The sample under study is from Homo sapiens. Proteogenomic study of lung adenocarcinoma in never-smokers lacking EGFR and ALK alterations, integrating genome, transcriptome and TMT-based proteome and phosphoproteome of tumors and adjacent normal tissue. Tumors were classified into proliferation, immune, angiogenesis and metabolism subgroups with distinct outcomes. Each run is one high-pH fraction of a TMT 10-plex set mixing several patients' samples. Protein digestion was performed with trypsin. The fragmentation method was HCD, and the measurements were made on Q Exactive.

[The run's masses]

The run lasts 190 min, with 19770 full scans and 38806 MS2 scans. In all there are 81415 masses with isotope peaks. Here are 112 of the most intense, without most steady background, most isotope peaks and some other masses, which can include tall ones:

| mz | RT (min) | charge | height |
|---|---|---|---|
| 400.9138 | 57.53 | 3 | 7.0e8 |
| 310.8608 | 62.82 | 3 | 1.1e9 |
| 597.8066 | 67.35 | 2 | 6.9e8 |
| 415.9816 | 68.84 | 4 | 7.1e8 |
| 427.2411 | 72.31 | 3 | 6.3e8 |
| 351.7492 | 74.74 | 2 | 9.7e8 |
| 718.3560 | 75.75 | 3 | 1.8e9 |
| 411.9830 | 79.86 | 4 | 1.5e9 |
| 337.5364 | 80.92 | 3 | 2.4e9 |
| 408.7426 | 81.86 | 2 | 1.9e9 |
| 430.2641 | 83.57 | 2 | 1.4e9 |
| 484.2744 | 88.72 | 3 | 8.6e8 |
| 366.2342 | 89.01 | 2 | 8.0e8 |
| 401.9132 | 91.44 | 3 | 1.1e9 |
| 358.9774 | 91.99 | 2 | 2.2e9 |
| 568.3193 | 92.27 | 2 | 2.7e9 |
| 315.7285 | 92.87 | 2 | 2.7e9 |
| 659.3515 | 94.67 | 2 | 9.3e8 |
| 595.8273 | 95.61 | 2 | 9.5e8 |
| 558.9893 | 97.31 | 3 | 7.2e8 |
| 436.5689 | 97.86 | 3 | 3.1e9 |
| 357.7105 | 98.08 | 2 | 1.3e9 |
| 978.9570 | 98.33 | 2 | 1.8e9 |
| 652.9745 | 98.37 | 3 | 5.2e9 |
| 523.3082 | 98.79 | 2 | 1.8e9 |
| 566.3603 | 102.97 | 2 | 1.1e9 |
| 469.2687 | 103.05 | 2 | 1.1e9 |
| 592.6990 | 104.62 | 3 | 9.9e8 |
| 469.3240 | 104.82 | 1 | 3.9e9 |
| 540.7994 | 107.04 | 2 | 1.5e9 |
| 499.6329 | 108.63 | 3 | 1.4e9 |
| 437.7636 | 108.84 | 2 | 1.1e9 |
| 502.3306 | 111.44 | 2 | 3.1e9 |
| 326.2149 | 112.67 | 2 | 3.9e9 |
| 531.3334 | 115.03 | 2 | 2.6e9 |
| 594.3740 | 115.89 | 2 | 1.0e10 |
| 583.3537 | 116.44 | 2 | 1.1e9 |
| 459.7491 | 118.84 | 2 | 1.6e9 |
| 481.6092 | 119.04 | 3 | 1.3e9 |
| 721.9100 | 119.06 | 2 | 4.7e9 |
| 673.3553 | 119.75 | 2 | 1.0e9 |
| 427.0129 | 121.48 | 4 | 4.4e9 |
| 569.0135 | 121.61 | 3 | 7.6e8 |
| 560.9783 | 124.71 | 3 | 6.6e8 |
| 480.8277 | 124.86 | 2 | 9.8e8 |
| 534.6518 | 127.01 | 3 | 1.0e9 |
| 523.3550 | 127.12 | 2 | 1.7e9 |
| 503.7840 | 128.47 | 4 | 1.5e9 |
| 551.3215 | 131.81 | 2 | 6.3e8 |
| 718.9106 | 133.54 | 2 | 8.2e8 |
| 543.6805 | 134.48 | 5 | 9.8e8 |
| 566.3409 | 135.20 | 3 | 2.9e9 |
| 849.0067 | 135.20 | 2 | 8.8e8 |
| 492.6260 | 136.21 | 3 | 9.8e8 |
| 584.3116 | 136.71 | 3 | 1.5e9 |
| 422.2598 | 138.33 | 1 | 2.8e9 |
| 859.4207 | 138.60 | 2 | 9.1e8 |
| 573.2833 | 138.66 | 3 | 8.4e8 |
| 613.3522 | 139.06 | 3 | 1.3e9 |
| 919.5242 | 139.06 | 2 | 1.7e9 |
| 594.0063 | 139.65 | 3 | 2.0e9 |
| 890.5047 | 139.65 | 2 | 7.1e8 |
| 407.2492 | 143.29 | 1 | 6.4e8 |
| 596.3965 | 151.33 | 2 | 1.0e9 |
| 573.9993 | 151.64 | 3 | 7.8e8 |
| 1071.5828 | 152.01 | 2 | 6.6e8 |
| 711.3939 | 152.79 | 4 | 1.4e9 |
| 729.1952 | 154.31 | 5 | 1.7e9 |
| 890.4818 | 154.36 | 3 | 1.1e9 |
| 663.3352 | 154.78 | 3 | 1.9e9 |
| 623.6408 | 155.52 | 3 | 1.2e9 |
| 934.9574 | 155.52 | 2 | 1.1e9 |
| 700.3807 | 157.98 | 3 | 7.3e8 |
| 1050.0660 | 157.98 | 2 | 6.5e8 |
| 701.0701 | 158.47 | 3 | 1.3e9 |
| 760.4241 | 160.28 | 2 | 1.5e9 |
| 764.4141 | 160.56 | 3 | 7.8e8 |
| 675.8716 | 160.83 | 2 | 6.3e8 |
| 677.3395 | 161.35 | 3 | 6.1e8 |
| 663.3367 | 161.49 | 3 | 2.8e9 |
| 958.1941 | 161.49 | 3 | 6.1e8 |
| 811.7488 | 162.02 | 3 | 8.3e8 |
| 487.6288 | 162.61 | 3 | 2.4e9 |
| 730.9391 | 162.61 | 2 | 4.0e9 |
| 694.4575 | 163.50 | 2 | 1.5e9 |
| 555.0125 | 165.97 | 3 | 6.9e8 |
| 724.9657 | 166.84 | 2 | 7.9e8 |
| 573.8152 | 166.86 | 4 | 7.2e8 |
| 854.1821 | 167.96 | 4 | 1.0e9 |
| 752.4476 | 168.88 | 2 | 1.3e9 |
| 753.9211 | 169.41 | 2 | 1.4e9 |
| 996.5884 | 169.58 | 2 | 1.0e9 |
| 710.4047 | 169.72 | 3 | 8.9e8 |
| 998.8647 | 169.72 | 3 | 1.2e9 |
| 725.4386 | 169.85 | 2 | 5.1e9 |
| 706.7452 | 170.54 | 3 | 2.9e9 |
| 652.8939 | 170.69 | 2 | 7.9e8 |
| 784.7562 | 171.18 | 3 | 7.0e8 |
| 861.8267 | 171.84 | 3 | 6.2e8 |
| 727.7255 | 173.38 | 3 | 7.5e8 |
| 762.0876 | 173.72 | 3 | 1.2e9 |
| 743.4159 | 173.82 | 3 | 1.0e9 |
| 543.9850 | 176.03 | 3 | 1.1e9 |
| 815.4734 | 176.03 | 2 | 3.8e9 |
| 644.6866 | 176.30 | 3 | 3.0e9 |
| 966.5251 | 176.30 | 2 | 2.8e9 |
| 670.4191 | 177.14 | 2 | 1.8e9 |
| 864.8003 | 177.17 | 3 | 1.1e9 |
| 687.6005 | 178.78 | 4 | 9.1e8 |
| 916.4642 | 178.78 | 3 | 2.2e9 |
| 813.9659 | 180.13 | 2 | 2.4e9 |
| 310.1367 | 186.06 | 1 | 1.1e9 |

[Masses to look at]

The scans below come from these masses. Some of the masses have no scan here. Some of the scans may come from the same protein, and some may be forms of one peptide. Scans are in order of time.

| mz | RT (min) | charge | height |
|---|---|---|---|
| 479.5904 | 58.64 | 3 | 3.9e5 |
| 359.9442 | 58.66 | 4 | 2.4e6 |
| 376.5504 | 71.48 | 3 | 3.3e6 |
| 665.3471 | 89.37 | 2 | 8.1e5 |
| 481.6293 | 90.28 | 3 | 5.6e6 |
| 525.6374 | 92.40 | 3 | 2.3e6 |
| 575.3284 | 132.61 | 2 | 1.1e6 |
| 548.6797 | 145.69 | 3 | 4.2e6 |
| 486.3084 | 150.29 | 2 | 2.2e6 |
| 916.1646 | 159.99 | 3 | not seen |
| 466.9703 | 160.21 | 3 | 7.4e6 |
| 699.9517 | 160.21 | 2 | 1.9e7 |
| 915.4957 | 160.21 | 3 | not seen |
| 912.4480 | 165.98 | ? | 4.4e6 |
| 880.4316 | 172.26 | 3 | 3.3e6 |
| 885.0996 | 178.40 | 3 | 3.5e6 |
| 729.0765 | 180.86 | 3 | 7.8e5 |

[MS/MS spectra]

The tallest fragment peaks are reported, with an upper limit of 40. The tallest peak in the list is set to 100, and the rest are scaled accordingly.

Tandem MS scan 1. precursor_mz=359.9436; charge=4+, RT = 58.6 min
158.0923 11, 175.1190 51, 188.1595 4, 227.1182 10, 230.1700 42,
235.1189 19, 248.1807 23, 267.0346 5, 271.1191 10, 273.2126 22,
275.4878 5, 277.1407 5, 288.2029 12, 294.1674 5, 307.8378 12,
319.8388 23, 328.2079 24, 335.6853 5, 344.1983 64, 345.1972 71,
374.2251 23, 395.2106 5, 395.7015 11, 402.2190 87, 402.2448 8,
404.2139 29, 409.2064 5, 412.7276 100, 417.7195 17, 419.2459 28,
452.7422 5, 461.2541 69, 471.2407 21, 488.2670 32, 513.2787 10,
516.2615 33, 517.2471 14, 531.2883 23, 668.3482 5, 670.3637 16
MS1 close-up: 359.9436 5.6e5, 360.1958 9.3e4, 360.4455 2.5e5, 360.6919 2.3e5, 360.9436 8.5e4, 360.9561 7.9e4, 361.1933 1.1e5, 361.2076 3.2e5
Peak labels:
y1: 175.1190
y2: 288.2029
y3: 402.2448
y4: 531.2883
y5 2+: 344.1983
y6 2+: 412.7276
y6 3+: 275.4878
y7 2+: 461.2541
y7 3+: 307.8378
b1: 345.1972
b2: 402.2190
b3: 516.2615
y1-NH3: 158.0923
y4-H2O: 513.2787
y5-NH3: 670.3637
y5-NH3 2+: 335.6853
y6-NH3 2+: 404.2139
y7-NH3 2+: 452.7422
a2: 374.2251
a3: 488.2670
int. PH: 235.1189
int. HR: 294.1674
intact tag: 230.1700
Proposed sequence: (+229.16)-N(+0.98)GNPHRENLR (0.99)
Source protein: Angiogenin (ANG, P03950)

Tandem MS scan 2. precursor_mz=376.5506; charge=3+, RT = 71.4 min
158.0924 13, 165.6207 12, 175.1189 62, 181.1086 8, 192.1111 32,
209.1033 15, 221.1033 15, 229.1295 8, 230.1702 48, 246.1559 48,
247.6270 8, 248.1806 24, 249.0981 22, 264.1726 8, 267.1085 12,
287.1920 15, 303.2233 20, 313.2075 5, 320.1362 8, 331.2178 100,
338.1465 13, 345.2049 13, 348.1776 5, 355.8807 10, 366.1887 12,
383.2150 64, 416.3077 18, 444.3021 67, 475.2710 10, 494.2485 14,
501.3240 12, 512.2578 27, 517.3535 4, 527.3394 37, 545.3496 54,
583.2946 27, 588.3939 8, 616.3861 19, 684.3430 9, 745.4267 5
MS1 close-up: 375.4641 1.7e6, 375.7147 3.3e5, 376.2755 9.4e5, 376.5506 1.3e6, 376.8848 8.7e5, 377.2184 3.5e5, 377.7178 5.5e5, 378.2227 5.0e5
Peak labels:
y1: 175.1189
y2: 246.1559
y3: 383.2150
y3 2+: 192.1111
y4: 512.2578
y5: 583.2946
y6: 684.3430
b1: 331.2178
b2: 444.3021
b3: 545.3496
b4: 616.3861
b5: 745.4267
y1-NH3: 158.0924
y2-NH3: 229.1295
y3-NH3: 366.1887
y4-H2O: 494.2485
y4-H2O 2+: 247.6270
b3-H2O: 527.3394
a1: 303.2233
a2: 416.3077
a3: 517.3535
a4: 588.3939
int. HA-CO: 181.1086
int. HA: 209.1033
int. EH-H2O: 249.0981
int. EH: 267.1085
int. AEH-H2O: 320.1362
int. AEH: 338.1465
intact tag: 230.1702
Proposed sequence: (+229.16)-TLTAEHAR (0.99)
Source protein: DENN domain-containing protein 11 (DENND11, A4D1U4)

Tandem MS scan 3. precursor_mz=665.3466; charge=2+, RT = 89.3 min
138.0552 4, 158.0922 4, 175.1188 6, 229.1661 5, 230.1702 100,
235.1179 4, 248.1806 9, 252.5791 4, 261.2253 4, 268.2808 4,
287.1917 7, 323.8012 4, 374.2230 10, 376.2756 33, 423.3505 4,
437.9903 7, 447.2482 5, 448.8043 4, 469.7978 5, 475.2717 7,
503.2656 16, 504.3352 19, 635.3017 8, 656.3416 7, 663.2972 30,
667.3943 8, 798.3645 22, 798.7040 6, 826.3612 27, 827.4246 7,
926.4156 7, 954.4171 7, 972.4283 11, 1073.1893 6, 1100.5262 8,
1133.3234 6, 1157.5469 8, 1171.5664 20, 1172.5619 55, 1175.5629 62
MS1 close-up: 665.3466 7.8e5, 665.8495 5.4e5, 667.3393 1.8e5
Peak labels:
y1: 376.2756
y2: 504.3352
y3: 667.3943
y4: 827.4246
b1: 287.1917
b2: 374.2230
b3: 503.2656
b4: 663.2972
b5: 826.3612
b6: 954.4171
a3: 475.2717
a4: 635.3017
a5: 798.3645
precursor-H2O 2+: 656.3416
intact tag: 230.1702
Proposed sequence: (+229.16)-GSEC(+57.02)YQK(+229.16) (0.99)
Source protein: Cell division cycle protein 27 homolog (CDC27, P30260)

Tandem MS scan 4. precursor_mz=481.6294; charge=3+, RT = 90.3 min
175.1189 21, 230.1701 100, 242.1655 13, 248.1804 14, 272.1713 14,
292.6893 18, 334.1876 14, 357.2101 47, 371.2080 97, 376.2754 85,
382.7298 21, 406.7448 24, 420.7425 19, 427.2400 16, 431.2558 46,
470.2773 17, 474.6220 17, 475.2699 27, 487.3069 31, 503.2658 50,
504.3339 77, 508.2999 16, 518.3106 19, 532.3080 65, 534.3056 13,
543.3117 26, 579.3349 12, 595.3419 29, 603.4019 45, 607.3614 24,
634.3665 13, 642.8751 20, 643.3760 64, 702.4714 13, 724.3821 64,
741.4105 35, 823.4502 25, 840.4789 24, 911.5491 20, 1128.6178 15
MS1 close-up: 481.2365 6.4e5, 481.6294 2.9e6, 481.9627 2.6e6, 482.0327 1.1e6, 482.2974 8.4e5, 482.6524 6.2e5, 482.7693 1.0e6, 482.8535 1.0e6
Peak labels:
y1: 376.2754
y2: 504.3339
y3: 603.4019
y4: 702.4714
b2 2+: 242.1655
b4: 741.4105
b4 2+: 371.2080
b5: 840.4789
b5 2+: 420.7425
b6 2+: 470.2773
b7 2+: 534.3056
y2-NH3: 487.3069
b3-NH3: 595.3419
b4-NH3: 724.3821
b5-NH3: 823.4502
intact tag: 230.1701
Proposed sequence: (+229.16)-PREEVVQK(+229.16) (0.99)
Source protein: Eukaryotic translation initiation factor 4H (EIF4H, Q15056)

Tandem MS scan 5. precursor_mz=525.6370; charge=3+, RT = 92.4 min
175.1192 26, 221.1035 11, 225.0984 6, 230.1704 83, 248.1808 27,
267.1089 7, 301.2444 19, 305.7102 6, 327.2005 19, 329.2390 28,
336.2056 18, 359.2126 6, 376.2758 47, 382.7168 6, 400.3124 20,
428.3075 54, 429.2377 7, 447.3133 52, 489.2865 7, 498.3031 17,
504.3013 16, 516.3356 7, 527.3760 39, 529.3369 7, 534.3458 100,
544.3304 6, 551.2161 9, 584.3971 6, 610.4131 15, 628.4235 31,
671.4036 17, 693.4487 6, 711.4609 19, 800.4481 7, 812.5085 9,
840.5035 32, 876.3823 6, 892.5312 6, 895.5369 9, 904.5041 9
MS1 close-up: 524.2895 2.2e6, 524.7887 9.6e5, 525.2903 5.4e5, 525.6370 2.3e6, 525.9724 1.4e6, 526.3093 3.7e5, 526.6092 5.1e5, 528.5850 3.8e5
Peak labels:
y1: 376.2758
y2: 447.3133
y3: 534.3458
y4: 671.4036
y4 2+: 336.2056
y5: 800.4481
b1: 329.2390
b2: 428.3075
b3: 527.3760
b4: 628.4235
b6: 904.5041
y3-H2O: 516.3356
y4-H2O 2+: 327.2005
b4-H2O: 610.4131
b5-CH4SO: 711.4609
b6-CH4SO: 840.5035
a1: 301.2444
a2: 400.3124
precursor-CH4SO 3+: 504.3013
int. HS: 225.0984
int. EH: 267.1089
intact tag: 230.1704
Proposed sequence: (+229.16)-VVVTM(+15.99)EHSAK(+229.16) (0.99)
Source protein: Succinyl-CoA:3-ketoacid coenzyme A transferase 1, mitochondrial (OXCT1, P55809)

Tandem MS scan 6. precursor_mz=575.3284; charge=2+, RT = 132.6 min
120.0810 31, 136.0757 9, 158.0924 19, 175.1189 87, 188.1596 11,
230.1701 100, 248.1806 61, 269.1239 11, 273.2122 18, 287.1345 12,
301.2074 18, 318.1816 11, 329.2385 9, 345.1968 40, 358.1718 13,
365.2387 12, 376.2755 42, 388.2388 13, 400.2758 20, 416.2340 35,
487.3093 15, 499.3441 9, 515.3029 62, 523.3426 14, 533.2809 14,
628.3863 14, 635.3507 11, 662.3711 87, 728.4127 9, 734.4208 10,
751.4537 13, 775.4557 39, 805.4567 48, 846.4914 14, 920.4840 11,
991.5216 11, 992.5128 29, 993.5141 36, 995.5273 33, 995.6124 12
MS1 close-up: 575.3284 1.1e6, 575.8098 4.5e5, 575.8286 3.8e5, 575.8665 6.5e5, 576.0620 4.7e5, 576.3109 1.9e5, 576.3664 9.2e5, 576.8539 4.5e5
Peak labels:
y1: 175.1189
y5: 635.3507
y5 2+: 318.1816
y6: 734.4208
y7: 805.4567
b1: 345.1968
b2: 416.2340
b3: 515.3029
b4: 662.3711
b5: 775.4557
b6: 846.4914
y1-NH3: 158.0924
y2-NH3: 287.1345
y3-NH3: 358.1718
a2: 388.2388
a3: 487.3093
immonium F: 120.0810
intact tag: 230.1701
Proposed sequence: (+229.16)-DAVFLAER (0.99)
Source protein: Cell division cycle protein 27 homolog (CDC27, P30260)

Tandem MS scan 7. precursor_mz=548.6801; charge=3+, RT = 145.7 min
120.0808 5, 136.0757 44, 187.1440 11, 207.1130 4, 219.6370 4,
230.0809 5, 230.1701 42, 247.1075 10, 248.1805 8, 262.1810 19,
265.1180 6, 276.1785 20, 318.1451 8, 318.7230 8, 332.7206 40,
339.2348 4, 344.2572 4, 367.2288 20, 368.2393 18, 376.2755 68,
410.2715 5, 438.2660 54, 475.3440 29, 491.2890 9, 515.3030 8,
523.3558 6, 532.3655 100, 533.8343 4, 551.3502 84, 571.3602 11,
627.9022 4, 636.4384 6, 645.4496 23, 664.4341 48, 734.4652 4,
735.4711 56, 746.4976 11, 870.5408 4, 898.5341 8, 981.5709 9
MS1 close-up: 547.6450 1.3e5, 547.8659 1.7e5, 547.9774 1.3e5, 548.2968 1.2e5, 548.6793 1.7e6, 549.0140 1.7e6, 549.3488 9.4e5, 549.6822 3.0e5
Peak labels:
y1: 376.2755
y2: 475.3440
y3: 532.3655
y4: 645.4496
y5: 746.4976
b1: 367.2288
b2: 438.2660
b2 2+: 219.6370
b3: 551.3502
b3 2+: 276.1785
b4: 664.4341
b4 2+: 332.7206
b5: 735.4711
b5 2+: 368.2393
b6: 898.5341
b7-H2O: 981.5709
b7-H2O 2+: 491.2890
a1: 339.2348
a2: 410.2715
a3: 523.3558
a4: 636.4384
a6: 870.5408
int. YT-H2O: 247.1075
int. YT: 265.1180
immonium Y: 136.0757
intact tag: 230.1701
Proposed sequence: (+229.16)-HALLAYTLGVK(+229.16) (0.99)
Source protein: Elongation factor 1-alpha 1 (EEF1A1, P68104) (or a close relative)

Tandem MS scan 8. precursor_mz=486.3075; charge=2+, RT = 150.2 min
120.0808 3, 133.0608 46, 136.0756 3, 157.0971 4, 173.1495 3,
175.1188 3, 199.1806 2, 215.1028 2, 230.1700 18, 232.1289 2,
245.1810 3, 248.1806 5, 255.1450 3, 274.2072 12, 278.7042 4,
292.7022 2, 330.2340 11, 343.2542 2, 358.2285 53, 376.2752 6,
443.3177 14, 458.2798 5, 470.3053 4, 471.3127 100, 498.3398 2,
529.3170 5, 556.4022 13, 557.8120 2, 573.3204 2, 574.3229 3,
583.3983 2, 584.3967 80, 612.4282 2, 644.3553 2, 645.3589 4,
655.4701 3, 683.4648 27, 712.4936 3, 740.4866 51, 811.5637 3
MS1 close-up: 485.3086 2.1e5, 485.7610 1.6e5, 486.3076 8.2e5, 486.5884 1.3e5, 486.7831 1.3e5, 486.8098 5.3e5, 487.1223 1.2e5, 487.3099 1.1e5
Peak labels:
y1: 133.0608
y2: 232.1289
b1: 358.2285
b2: 471.3127
b3: 584.3967
b4: 683.4648
b5: 740.4866
y2-NH3: 215.1028
a1: 330.2340
a2: 443.3177
a3: 556.4022
a4: 655.4701
a5: 712.4936
int. VG: 157.0971
intact tag: 230.1700
Proposed sequence: (+229.16)-QLIVGVN (0.95)
Source protein: Elongation factor 1-alpha 1 (EEF1A1, P68104) (or a close relative)

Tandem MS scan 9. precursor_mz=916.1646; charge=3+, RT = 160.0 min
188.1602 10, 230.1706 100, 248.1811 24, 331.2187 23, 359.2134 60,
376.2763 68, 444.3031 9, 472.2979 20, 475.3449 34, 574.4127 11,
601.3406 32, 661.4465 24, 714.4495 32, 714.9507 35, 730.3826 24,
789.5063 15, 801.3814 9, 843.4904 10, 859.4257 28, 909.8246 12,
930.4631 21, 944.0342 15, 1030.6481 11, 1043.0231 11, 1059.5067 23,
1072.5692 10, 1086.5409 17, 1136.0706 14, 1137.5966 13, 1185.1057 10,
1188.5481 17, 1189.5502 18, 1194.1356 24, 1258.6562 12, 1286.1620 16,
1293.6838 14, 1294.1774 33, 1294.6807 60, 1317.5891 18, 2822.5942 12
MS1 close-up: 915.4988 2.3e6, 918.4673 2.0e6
Peak labels:
y1: 376.2763
y2: 475.3449
y3: 574.4127
y4: 661.4465
y5: 789.5063
y7: 1030.6481
y10 2+: 714.4495
y12 2+: 843.4904
y16 2+: 1072.5692
b1: 359.2134
b2: 472.2979
b3: 601.3406
b4: 730.3826
b5: 859.4257
b6: 930.4631
b7: 1059.5067
b8: 1188.5481
b9: 1317.5891
b11 2+: 801.3814
b18 2+: 1185.1057
a1: 331.2187
a2: 444.3031
precursor-NH3 3+: 909.8246
intact tag: 230.1706
y10 2+ iso1: 714.9507
b8 iso1: 1189.5502
Proposed sequence: (+229.16)-ELEEEAEEEQRILQQSVVK(+229.16) with an M+2 precursor (0.99)
Source protein: Phosducin-like protein 3 (PDCL3, Q9H2J4)

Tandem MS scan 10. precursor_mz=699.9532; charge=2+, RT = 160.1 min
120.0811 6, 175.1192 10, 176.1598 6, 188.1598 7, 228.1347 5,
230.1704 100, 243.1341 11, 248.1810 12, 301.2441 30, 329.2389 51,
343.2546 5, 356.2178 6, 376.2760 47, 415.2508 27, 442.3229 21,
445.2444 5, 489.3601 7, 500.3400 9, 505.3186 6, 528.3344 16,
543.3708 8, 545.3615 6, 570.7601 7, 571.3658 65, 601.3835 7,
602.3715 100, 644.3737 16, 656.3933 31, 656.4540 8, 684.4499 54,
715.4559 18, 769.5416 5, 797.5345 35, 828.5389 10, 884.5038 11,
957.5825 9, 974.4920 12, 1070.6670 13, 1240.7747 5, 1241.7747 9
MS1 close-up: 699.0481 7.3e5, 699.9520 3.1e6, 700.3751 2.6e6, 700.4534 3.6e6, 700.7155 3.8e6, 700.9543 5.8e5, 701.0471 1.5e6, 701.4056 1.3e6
Peak labels:
y1: 376.2760
y2: 505.3186
y3: 602.3715
y4: 715.4559
y5: 828.5389
y6: 957.5825
y7: 1070.6670
b1: 329.2389
b2: 442.3229
b3: 571.3658
b4: 684.4499
b5: 797.5345
a1: 301.2441
a3: 543.3708
a4: 656.4540
a5: 769.5416
int. IE: 243.1341
int. IEL: 356.2178
intact tag: 230.1704
Proposed sequence: (+229.16)-VIELLPEK(+229.16) (0.99)
Source protein: Rab3 GTPase-activating protein non-catalytic subunit (RAB3GAP2, Q9H2M9)

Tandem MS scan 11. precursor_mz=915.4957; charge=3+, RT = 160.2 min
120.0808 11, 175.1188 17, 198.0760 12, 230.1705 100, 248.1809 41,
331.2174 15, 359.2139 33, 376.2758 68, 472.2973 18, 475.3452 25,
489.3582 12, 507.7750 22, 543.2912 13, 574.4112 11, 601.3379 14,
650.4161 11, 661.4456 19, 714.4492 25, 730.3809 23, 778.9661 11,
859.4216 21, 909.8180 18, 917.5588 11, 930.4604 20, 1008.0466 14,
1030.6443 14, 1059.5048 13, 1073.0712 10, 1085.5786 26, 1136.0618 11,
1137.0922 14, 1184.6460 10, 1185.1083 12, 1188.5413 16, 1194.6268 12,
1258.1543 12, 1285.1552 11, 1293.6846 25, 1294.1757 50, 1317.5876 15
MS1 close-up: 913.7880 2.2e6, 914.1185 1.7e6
Peak labels:
y1: 376.2758
y2: 475.3452
y3: 574.4112
y4: 661.4456
y6: 917.5588
y7: 1030.6443
y9 2+: 650.4161
y10 2+: 714.4492
y11 2+: 778.9661
y15 2+: 1008.0466
y17 2+: 1137.0922
b1: 359.2139
b2: 472.2973
b3: 601.3379
b4: 730.3809
b5: 859.4216
b6: 930.4604
b7: 1059.5048
b8: 1188.5413
b9: 1317.5876
b18 2+: 1185.1083
a1: 331.2174
precursor-NH3 3+: 909.8180
intact tag: 230.1705
Proposed sequence: (+229.16)-ELEEEAEEEQRILQQSVVK(+229.16) (0.99)
Source protein: Phosducin-like protein 3 (PDCL3, Q9H2J4)

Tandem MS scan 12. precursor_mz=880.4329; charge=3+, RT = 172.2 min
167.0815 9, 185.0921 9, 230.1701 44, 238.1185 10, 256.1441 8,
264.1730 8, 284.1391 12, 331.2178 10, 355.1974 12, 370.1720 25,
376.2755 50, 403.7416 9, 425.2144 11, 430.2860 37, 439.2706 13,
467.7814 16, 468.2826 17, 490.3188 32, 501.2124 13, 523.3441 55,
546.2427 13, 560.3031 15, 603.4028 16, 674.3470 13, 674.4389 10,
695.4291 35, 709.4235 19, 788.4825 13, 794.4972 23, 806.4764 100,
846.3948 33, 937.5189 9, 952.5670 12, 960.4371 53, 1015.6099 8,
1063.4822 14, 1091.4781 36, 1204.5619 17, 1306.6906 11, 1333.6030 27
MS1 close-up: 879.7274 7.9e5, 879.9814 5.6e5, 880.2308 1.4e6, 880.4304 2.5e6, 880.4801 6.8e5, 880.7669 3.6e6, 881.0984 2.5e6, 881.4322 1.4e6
Peak labels:
y1: 376.2755
y2: 523.3441
y3: 709.4235
y4: 806.4764
y4 2+: 403.7416
y5: 937.5189
y9: 1306.6906
b3: 560.3031
b4: 674.3470
b6: 846.3948
b7: 960.4371
b8: 1091.4781
b9: 1204.5619
b10: 1333.6030
a8: 1063.4822
int. PS-H2O: 167.0815
int. PS: 185.0921
int. PW-CO: 256.1441
int. PW: 284.1391
int. PSAN: 370.1720
int. PSANM: 501.2124
intact tag: 230.1701
Proposed sequence: (+229.16)-SGWNGDNMLEPSANMPWFK(+229.16) (0.99)
Source protein: Elongation factor 1-alpha 1 (EEF1A1, P68104) (or a close relative)

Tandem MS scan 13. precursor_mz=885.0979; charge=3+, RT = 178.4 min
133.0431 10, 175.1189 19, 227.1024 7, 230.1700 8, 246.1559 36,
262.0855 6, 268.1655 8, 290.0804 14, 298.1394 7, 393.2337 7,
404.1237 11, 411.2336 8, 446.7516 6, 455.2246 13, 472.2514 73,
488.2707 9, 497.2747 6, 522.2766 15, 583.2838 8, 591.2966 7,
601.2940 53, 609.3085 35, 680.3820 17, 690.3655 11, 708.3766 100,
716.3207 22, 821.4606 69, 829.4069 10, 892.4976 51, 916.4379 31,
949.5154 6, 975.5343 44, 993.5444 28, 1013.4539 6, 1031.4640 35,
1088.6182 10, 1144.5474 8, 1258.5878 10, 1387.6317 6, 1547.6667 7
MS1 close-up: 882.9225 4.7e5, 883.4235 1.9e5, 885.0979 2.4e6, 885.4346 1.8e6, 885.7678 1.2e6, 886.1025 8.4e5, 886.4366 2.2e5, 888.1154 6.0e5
Peak labels:
y1: 175.1189
y2: 246.1559
y4: 472.2514
y5: 601.2940
y6: 716.3207
y7: 829.4069
y8: 916.4379
y9: 1031.4640
y10: 1144.5474
y11: 1258.5878
y12: 1387.6317
y13: 1547.6667
b1: 393.2337
b2: 522.2766
b3: 609.3085
b4: 708.3766
b5: 821.4606
b6: 892.4976
b7: 993.5444
y4-NH3: 455.2246
y5-H2O: 583.2838
y9-H2O: 1013.4539
b3-H2O: 591.2966
b4-H2O: 690.3655
b7-H2O: 975.5343
b8-H2O: 1088.6182
a4: 680.3820
int. EP: 227.1024
int. C(+57.02)E-CO: 262.0855
int. C(+57.02)E: 290.0804
int. PEA: 298.1394
int. C(+57.02)EN: 404.1237
immonium C(cam): 133.0431
intact tag: 230.1700
Proposed sequence: (+229.16)-YESVIATLC(+57.02)ENLDSLDEPEAR (0.99)
Source protein: AP-1 complex subunit beta-1 (AP1B1, Q10567)

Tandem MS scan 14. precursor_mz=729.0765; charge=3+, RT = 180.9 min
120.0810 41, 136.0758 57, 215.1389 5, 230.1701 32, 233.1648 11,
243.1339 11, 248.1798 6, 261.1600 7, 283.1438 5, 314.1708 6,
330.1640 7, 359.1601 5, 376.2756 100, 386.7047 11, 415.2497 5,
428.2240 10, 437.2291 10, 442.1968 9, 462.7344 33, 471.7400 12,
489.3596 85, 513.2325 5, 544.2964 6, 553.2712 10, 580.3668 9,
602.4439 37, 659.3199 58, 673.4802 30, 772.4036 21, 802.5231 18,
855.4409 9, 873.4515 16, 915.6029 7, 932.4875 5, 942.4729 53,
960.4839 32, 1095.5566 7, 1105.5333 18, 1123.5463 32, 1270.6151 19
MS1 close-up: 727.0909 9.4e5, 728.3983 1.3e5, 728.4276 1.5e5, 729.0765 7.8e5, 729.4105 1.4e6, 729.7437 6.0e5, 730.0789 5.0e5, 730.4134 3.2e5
Peak labels:
y1: 376.2756
y2: 489.3596
y3: 602.4439
y4: 673.4802
y5: 802.5231
y6: 915.6029
b2: 415.2497
b3: 544.2964
b4: 659.3199
b5: 772.4036
b6: 873.4515
b7: 960.4839
b8: 1123.5463
b9: 1270.6151
b6-H2O: 855.4409
b7-H2O: 942.4729
b8-H2O: 1105.5333
a7: 932.4875
a8: 1095.5566
int. LT: 215.1389
int. FL-CO: 233.1648
int. LE: 243.1339
int. FL: 261.1600
int. LEA: 314.1708
int. DLT: 330.1640
immonium F: 120.0810
immonium Y: 136.0758
intact tag: 230.1701
Proposed sequence: (+229.16)-GQEDLTSYFLEALLK(+229.16) (0.99)
Source protein: Ral GTPase-activating protein subunit alpha-1 (RALGAPA1, Q6GYQ0)

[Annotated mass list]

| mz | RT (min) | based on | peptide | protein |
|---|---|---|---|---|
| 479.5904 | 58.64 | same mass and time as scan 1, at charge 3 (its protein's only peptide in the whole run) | (+229.16)-N(+0.98)GNPHRENLR | ANG (rests on one peptide) |
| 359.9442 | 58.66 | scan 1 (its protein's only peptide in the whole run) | (+229.16)-N(+0.98)GNPHRENLR | ANG (rests on one peptide) |
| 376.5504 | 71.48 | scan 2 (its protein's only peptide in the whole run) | (+229.16)-TLTAEHAR | DENND11 (rests on one peptide) |
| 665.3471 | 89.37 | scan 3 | (+229.16)-GSEC(+57.02)YQK(+229.16) | CDC27 |
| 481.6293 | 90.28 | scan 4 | (+229.16)-PREEVVQK(+229.16) | EIF4H |
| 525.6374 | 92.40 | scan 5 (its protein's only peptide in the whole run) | (+229.16)-VVVTM(+15.99)EHSAK(+229.16) | OXCT1 (rests on one peptide) |
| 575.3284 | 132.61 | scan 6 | (+229.16)-DAVFLAER | CDC27 |
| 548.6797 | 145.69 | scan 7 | (+229.16)-HALLAYTLGVK(+229.16) | EEF1A1 (or a close relative) |
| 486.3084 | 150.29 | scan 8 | (+229.16)-QLIVGVN | EEF1A1 (or a close relative) |
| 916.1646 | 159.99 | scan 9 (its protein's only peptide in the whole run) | (+229.16)-ELEEEAEEEQRILQQSVVK(+229.16) with an M+2 precursor | PDCL3 (rests on one peptide) |
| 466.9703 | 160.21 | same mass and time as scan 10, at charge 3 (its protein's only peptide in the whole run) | (+229.16)-VIELLPEK(+229.16) | RAB3GAP2 (rests on one peptide) |
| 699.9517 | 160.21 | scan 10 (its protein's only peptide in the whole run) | (+229.16)-VIELLPEK(+229.16) | RAB3GAP2 (rests on one peptide) |
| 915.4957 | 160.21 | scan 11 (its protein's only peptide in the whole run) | (+229.16)-ELEEEAEEEQRILQQSVVK(+229.16) | PDCL3 (rests on one peptide) |
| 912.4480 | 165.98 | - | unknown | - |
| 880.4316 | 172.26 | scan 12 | (+229.16)-SGWNGDNMLEPSANMPWFK(+229.16) | EEF1A1 (or a close relative) |
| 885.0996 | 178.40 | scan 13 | (+229.16)-YESVIATLC(+57.02)ENLDSLDEPEAR | AP1B1 |
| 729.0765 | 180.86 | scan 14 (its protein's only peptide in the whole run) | (+229.16)-GQEDLTSYFLEALLK(+229.16) | RALGAPA1 (rests on one peptide) |

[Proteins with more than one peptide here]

- Scans 3 and 6: 2 peptides of Cell division cycle protein 27 homolog (CDC27, P30260). These scans cover residues 23-30 and 134-140 of its 824 residues.
- Scans 7, 8 and 12: 3 peptides of Elongation factor 1-alpha 1 (EEF1A1, P68104). These scans cover residues 136-153 and 194-212 of its 462 residues. Each could also come from a close relative.